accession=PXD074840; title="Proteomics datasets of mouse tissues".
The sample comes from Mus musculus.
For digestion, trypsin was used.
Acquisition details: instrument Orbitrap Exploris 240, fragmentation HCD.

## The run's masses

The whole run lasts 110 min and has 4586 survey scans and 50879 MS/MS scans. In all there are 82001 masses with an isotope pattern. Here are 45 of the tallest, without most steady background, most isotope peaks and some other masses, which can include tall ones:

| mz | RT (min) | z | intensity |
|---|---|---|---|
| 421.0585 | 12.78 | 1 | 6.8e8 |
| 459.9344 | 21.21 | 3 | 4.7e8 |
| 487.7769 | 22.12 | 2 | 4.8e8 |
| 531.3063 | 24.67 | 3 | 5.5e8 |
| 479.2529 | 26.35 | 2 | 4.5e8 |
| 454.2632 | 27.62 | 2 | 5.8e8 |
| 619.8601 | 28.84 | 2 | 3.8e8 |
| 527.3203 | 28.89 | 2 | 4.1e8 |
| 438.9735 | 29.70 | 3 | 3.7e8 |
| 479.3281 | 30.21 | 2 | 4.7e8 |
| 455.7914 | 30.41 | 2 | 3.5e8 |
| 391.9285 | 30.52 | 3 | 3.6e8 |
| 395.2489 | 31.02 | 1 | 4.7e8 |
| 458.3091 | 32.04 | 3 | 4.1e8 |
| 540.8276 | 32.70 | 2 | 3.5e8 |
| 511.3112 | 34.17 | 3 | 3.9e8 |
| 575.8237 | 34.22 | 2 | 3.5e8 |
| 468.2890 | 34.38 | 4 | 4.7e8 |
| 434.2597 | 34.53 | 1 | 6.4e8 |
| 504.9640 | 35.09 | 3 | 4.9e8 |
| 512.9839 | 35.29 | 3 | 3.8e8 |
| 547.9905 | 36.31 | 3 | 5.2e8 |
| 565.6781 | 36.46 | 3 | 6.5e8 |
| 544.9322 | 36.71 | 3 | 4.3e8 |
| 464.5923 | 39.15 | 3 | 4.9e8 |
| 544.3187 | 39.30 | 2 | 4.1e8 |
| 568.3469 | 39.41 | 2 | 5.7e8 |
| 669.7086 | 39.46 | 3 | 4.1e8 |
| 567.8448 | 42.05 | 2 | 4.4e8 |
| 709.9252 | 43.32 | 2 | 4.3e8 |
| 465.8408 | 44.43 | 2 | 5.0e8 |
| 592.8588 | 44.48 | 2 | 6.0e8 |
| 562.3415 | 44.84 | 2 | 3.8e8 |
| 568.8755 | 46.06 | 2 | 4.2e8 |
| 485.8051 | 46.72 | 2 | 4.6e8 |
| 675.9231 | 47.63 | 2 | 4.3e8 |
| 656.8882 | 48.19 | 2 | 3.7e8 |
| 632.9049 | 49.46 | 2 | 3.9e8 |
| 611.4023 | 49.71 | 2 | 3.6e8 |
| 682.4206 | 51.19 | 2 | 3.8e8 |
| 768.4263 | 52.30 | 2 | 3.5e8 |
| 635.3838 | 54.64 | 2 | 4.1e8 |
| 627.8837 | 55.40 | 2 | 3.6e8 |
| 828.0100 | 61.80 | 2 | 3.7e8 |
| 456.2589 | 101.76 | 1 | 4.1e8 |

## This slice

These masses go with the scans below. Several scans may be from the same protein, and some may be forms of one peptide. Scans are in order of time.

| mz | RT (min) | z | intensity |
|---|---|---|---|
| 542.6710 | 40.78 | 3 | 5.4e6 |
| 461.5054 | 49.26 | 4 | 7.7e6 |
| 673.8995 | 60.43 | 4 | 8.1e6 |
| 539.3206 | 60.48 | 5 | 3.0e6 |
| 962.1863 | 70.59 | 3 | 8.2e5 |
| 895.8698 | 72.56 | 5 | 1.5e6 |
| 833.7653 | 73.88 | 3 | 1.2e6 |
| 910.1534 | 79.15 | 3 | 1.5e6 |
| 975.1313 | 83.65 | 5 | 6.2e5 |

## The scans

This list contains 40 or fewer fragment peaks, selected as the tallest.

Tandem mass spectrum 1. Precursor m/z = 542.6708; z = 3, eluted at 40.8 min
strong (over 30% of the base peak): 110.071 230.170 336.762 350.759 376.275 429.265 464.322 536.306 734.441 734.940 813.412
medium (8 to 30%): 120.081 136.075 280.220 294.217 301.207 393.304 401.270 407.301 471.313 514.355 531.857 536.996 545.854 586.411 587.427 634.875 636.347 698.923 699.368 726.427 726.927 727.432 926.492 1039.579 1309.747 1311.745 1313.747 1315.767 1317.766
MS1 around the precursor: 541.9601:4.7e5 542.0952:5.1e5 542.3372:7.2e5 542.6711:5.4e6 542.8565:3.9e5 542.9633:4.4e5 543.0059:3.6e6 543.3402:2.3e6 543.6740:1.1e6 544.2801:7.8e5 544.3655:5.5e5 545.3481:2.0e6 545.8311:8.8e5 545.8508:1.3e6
Best candidate: [TMT6plex]-K[TMT6plex]LLNYC[Carbamidomethyl]K[TMT6plex]
Confidence: 99%
Protein: Aldo-keto reductase family 1, member C19 (Akr1c19, G3X9Y6)
Fragment matches: imm. Y at 136.075; cleaved tag at 230.170; b1++ at 294.217; b2++ at 350.759; y1+ at 376.275; b3++ at 407.301; b4++ at 464.322; y2+ at 536.306; p-NH3+++ at 536.996; b5++ at 545.854; b1+ at 587.427; y3+ at 699.368; y4+ at 813.412; y5+ at 926.492; y6+ at 1039.579

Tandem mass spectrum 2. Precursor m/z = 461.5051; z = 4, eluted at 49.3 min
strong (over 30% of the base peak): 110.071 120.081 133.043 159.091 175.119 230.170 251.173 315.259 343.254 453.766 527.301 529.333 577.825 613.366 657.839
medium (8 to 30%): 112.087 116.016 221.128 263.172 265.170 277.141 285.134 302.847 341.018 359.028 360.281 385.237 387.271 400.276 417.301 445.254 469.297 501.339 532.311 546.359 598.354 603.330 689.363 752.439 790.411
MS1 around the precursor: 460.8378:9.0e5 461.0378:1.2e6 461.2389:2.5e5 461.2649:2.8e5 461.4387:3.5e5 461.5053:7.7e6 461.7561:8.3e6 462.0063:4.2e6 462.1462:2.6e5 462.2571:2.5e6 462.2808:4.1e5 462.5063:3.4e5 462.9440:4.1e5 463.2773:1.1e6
Best candidate: [TMT6plex]-LWC[Carbamidomethyl]TFHRPELVR
Confidence: 99%
Protein: Aldo-keto reductase family 1, member C19 (Akr1c19, G3X9Y6)
Fragment matches: imm. H at 110.071; imm. R-NH3 at 112.087; imm. F at 120.081; imm. C(cam) at 133.043; imm. W at 159.091; y1+ at 175.119; cleaved tag at 230.170; int(FH) at 285.134; y7+++ at 302.847; a1+ at 315.259; b1+ at 343.254; y6++ at 385.237; y3+ at 387.271; y7-NH3++ at 445.254; y7++ at 453.766; a2+ at 501.339; y8++ at 527.301; b2+ at 529.333; y9++ at 577.825; y5+ at 613.366; y10++ at 657.839; b3+ at 689.363; y6-NH3+ at 752.439; b4+ at 790.411

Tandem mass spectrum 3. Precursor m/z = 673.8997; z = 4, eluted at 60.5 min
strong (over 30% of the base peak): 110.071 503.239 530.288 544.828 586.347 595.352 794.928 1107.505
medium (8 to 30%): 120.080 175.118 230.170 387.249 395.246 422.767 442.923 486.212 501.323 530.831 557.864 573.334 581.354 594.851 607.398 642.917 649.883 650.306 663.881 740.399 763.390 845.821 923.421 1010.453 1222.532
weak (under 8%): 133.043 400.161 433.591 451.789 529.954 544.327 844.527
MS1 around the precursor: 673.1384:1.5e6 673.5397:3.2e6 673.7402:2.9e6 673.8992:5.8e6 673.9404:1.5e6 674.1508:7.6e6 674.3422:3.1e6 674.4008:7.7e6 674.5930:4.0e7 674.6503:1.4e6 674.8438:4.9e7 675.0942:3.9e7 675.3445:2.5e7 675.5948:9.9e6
Best candidate: [TMT6plex]-SK[TMT6plex]DIVLVAYC[Carbamidomethyl]ALGSQRPK[TMT6plex]
Confidence: 90%
Protein: Aldo-keto reductase family 1, member C19 (Akr1c19, G3X9Y6)
Fragment matches: imm. C(cam) at 133.043; cleaved tag at 230.170; b3++ at 395.246; y5++ at 422.767; b4++ at 451.789; b5++ at 501.323; b6++ at 557.864; y17++++ at 594.851; b7++ at 607.398; b8++ at 642.917; y11++ at 740.399; y5+ at 844.527
Another precursor seems to contribute: [TMT6plex]-GK[TMT6plex]EAPFTHFDPSC[Carbamidomethyl]LFPAC[Carbamidomethyl]R, charge 4, m/z 674.59; its peaks: y1+ at 175.118; y4+ at 503.239; y5+ at 650.306; y6+ at 763.390; y7+ at 923.421; y8+ at 1010.453; y9+ at 1107.505; y10+ at 1222.532

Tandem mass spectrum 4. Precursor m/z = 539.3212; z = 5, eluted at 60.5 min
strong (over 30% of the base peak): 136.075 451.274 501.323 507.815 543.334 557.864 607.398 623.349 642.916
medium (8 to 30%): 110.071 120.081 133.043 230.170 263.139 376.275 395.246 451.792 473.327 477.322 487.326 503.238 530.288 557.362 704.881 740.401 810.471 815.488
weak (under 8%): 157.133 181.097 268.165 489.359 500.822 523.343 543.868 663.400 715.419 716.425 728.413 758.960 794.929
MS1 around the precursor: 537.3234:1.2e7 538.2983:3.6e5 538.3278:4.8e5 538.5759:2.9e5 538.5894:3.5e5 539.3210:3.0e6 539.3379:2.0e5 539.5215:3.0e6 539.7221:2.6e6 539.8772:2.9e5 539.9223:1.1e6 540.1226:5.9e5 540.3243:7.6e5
Same neutral mass as scan 3, at another charge and at about the same time. Recurring here: that scan's b3++, b4++, b5++, b6++, b7++, b8++ and y11++.
Best candidate: [TMT6plex]-SK[TMT6plex]DIVLVAYC[Carbamidomethyl]ALGSQRPK[TMT6plex]
Confidence: 99%
Protein: Aldo-keto reductase family 1, member C19 (Akr1c19, G3X9Y6)
Fragment matches: imm. C(cam) at 133.043; imm. Y at 136.075; cleaved tag at 230.170; y1+ at 376.275; b3++ at 395.246; y6++ at 451.274; b4++ at 451.792; y2+ at 473.327; b5++ at 501.323; y7++ at 507.815; y8++ at 543.334; b6++ at 557.864; b7++ at 607.398; y9++ at 623.349; b8++ at 642.916; y10++ at 704.881; y11++ at 740.401

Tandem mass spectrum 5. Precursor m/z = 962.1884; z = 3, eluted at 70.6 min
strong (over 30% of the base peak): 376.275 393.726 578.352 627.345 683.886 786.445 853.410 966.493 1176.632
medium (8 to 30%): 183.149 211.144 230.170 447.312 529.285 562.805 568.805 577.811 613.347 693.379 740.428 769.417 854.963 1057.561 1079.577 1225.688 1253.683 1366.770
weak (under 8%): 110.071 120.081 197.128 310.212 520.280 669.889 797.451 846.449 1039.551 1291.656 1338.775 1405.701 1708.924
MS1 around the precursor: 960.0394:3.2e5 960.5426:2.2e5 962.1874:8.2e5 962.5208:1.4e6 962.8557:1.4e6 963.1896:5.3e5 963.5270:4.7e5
Best candidate: [TMT6plex]-RWVDPSSPVLLNDPILC[Carbamidomethyl]DMAK[TMT6plex]
Confidence: 99%
Protein: Aldo-keto reductase family 1, member C19 (Akr1c19, G3X9Y6)
Fragment matches: int(PI-CO) at 183.149; int(PV) at 197.128; int(PI) at 211.144; cleaved tag at 230.170; int(PVL) at 310.212; y1+ at 376.275; b4++ at 393.726; y2+ at 447.312; b7-H2O++ at 520.280; b7++ at 529.285; b8-H2O++ at 568.805; b8++ at 577.811; y3+ at 578.352; b9++ at 627.345; b10++ at 683.886; y4+ at 693.379; b11++ at 740.428; b4-NH3+ at 769.417; b4+ at 786.445; b12++ at 797.451; b13-NH3++ at 846.449; y5+ at 853.410; b13++ at 854.963; y6+ at 966.493; b7-H2O+ at 1039.551; b7+ at 1057.561; y7+ at 1079.577; y8+ at 1176.632; a9+ at 1225.688; b9+ at 1253.683; y9+ at 1291.656; a10+ at 1338.775; b10+ at 1366.770; y10+ at 1405.701; b13+ at 1708.924

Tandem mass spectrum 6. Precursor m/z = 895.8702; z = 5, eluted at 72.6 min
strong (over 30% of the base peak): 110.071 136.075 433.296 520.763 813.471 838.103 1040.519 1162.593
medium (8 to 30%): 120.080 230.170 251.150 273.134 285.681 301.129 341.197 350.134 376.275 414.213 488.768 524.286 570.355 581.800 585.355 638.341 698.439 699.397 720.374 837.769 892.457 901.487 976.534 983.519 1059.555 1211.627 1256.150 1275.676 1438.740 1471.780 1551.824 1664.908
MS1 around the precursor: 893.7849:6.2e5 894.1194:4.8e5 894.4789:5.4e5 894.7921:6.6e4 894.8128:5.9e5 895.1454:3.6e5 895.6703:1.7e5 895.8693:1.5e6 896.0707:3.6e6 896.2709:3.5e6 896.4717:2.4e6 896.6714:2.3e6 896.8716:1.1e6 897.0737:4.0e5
Best candidate: [TMT6plex]-NLQLDYADLYLIHYPVQMK[TMT6plex]PGEDLFPEDEHGK[TMT6plex]
Confidence: 99%
Protein: Aldo-keto reductase family 1, member C19 (Akr1c19, G3X9Y6)
Fragment matches: imm. H at 110.071; imm. F at 120.080; imm. Y at 136.075; cleaved tag at 230.170; int(IH) at 251.150; int(HY-CO) at 273.134; y3++ at 285.681; int(HY) at 301.129; y4-H2O++ at 341.197; int(DYA) at 350.134; y1+ at 376.275; int(IHY) at 414.213; y2+ at 433.296; y7++ at 520.763; y3+ at 570.355; b3+ at 585.355; b4+ at 698.439; y4+ at 699.397; b5+ at 813.471; y18+++ at 837.769; y18+++ 13C at 838.103; p-NH3^5 at 892.457; b13++ at 901.487; b6+ at 976.534; y7+ at 1040.519; b8+ at 1162.593; y18++ at 1256.150; b9+ at 1275.676; b10+ at 1438.740; b11+ at 1551.824; b12+ at 1664.908

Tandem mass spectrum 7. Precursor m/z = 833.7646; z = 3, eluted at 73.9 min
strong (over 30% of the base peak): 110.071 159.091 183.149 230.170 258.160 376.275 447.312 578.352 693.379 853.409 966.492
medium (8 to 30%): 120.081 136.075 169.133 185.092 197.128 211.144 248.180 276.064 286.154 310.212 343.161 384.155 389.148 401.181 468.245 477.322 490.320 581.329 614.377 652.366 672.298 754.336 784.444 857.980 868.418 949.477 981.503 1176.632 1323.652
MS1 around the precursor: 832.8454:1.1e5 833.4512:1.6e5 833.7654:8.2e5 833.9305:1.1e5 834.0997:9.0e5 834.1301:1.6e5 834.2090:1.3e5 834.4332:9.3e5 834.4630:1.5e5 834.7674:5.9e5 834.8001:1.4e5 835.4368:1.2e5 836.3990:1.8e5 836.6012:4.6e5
Relative to scan 5, this peptide measures about 385.27 Da lighter. Shared peaks include scan 5's y1+, y2+, y3+, y4+, y5+, y6+ and y8+. Moved by the same mass: that scan's b4+ to 401.181 (b3+ here), b7+ to 672.298 (b6+ here), b9+ to 868.418 (b8+ here), b10+ to 981.503 (b9+ here), b13+ to 1323.652 (b12+ here).
Best candidate: WVDPSSPVLLNDPILC[Carbamidomethyl]DMAK[TMT6plex]
Confidence: 99%
Protein: Aldo-keto reductase family 1, member C19 (Akr1c19, G3X9Y6)
Fragment matches: imm. W at 159.091; int(PV-CO) at 169.133; int(PI-CO) at 183.149; int(PS) at 185.092; int(PV) at 197.128; int(PI) at 211.144; cleaved tag at 230.170; a2+ at 258.160; int(C[Carbamidomethyl]D) at 276.064; b2+ at 286.154; int(PVL) at 310.212; int(LND) at 343.161; y1+ at 376.275; int(LC[Carbamidomethyl]D) at 389.148; b3+ at 401.181; y2+ at 447.312; int(PSSPV) at 468.245; y3+ at 578.352; int(PSSPVL) at 581.329; int(PVLLND) at 652.366; b6+ at 672.298; y4+ at 693.379; y5+ at 853.409; b8+ at 868.418; y6+ at 966.492; b9+ at 981.503; y8+ at 1176.632; b12+ at 1323.652

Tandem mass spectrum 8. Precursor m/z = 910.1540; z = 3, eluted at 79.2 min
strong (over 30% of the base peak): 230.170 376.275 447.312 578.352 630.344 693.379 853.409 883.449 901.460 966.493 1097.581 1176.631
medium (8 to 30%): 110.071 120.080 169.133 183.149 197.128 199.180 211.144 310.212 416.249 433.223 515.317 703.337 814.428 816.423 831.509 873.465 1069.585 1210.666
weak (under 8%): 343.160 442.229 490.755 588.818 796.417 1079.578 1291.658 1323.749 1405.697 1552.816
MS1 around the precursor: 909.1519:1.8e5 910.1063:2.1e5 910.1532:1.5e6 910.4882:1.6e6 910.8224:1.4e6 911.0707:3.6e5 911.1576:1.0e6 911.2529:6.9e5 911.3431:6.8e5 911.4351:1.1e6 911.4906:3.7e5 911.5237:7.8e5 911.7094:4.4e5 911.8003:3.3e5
Compared with scan 7, this peptide measures about 229.17 Da heavier. The peaks in common include scan 7's y1+, y2+, y3+, y4+, y5+, y6+ and y8+. Moved by the same mass: that scan's b2+ to 515.317, b3+ to 630.344, b6+ to 901.460, b8+ to 1097.581, b9+ to 1210.666.
Best candidate: [TMT6plex]-WVDPSSPVLLNDPILC[Carbamidomethyl]DMAK[TMT6plex]
Confidence: 99%
Protein: Aldo-keto reductase family 1, member C19 (Akr1c19, G3X9Y6)
Fragment matches: int(PV-CO) at 169.133; int(PI-CO) at 183.149; int(PV) at 197.128; int(PI) at 211.144; cleaved tag at 230.170; int(PVL) at 310.212; int(LND) at 343.160; y1+ at 376.275; b1+ at 416.249; y2+ at 447.312; b2+ at 515.317; y3+ at 578.352; y8++ at 588.818; b3+ at 630.344; y4+ at 693.379; b5-H2O+ at 796.417; b5+ at 814.428; y5+ at 853.409; a6+ at 873.465; b6-H2O+ at 883.449; b6+ at 901.460; y6+ at 966.493; a8+ at 1069.585; y7+ at 1079.578; b8+ at 1097.581; y8+ at 1176.631; b9+ at 1210.666; y9+ at 1291.658; b10+ at 1323.749; y10+ at 1405.697; b12+ at 1552.816

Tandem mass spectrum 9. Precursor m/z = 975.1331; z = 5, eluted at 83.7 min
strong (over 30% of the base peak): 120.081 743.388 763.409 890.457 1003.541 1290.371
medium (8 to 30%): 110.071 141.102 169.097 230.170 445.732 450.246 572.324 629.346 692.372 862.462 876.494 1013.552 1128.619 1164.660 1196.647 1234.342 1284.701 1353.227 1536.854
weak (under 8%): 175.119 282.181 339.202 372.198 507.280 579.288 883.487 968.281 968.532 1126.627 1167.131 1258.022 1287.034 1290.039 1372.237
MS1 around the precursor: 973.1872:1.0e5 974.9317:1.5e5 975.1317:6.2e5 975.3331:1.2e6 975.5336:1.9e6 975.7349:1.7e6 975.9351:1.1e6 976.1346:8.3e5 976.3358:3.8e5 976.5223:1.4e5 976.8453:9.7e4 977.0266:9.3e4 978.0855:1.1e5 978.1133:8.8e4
Best candidate: [TMT6plex]-LNDGNFIPALGFGTYK[TMT6plex]PEEVNENK[TMT6plex]PLEAIHLALEAGFR
Confidence: 99%
Protein: Aldo-keto reductase family 1, member C19 (Akr1c19, G3X9Y6)
Fragment matches: imm. H at 110.071; imm. F at 120.081; int(PA-CO) at 141.102; int(PA) at 169.097; y1+ at 175.119; cleaved tag at 230.170; int(IPA) at 282.181; int(PALG) at 339.202; y4+ at 450.246; y9++ at 507.280; b3+ at 572.324; y5+ at 579.288; b4+ at 629.346; y6+ at 692.372; b5+ at 743.388; y7+ at 763.409; a6+ at 862.462; y8+ at 876.494; b6+ at 890.457; b7+ at 1003.541; y9+ at 1013.552; y10+ at 1126.627; y26+++ at 1128.619; y28+++ at 1196.647; y29+++ at 1234.342; y30+++ at 1258.022; b29+++ at 1287.034; y31+++ at 1290.371; y22++ at 1353.227; y14+ at 1536.854

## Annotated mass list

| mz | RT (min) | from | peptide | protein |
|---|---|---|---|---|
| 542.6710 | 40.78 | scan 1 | [TMT6plex]-K[TMT6plex]LLNYC[Carbamidomethyl]K[TMT6plex] | Akr1c19 |
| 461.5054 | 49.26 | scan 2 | [TMT6plex]-LWC[Carbamidomethyl]TFHRPELVR | Akr1c19 |
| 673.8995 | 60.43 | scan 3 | [TMT6plex]-SK[TMT6plex]DIVLVAYC[Carbamidomethyl]ALGSQRPK[TMT6plex] | Akr1c19 |
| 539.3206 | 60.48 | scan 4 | [TMT6plex]-SK[TMT6plex]DIVLVAYC[Carbamidomethyl]ALGSQRPK[TMT6plex] | Akr1c19 |
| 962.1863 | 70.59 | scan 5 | [TMT6plex]-RWVDPSSPVLLNDPILC[Carbamidomethyl]DMAK[TMT6plex] | Akr1c19 |
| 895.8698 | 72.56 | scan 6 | [TMT6plex]-NLQLDYADLYLIHYPVQMK[TMT6plex]PGEDLFPEDEHGK[TMT6plex] | Akr1c19 |
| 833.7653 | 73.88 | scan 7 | WVDPSSPVLLNDPILC[Carbamidomethyl]DMAK[TMT6plex] | Akr1c19 |
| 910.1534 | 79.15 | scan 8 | [TMT6plex]-WVDPSSPVLLNDPILC[Carbamidomethyl]DMAK[TMT6plex] | Akr1c19 |
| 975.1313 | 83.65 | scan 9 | [TMT6plex]-LNDGNFIPALGFGTYK[TMT6plex]PEEVNENK[TMT6plex]PLEAIHLALEAGFR | Akr1c19 |

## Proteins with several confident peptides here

- Scans 1, 2, 3, 4, 5, 6, 7, 8 and 9: 7 peptides of Aldo-keto reductase family 1, member C19 (Akr1c19, G3X9Y6). These scans cover residues 10-47, 85-96, 105-136 and 201-246 of its 323 residues.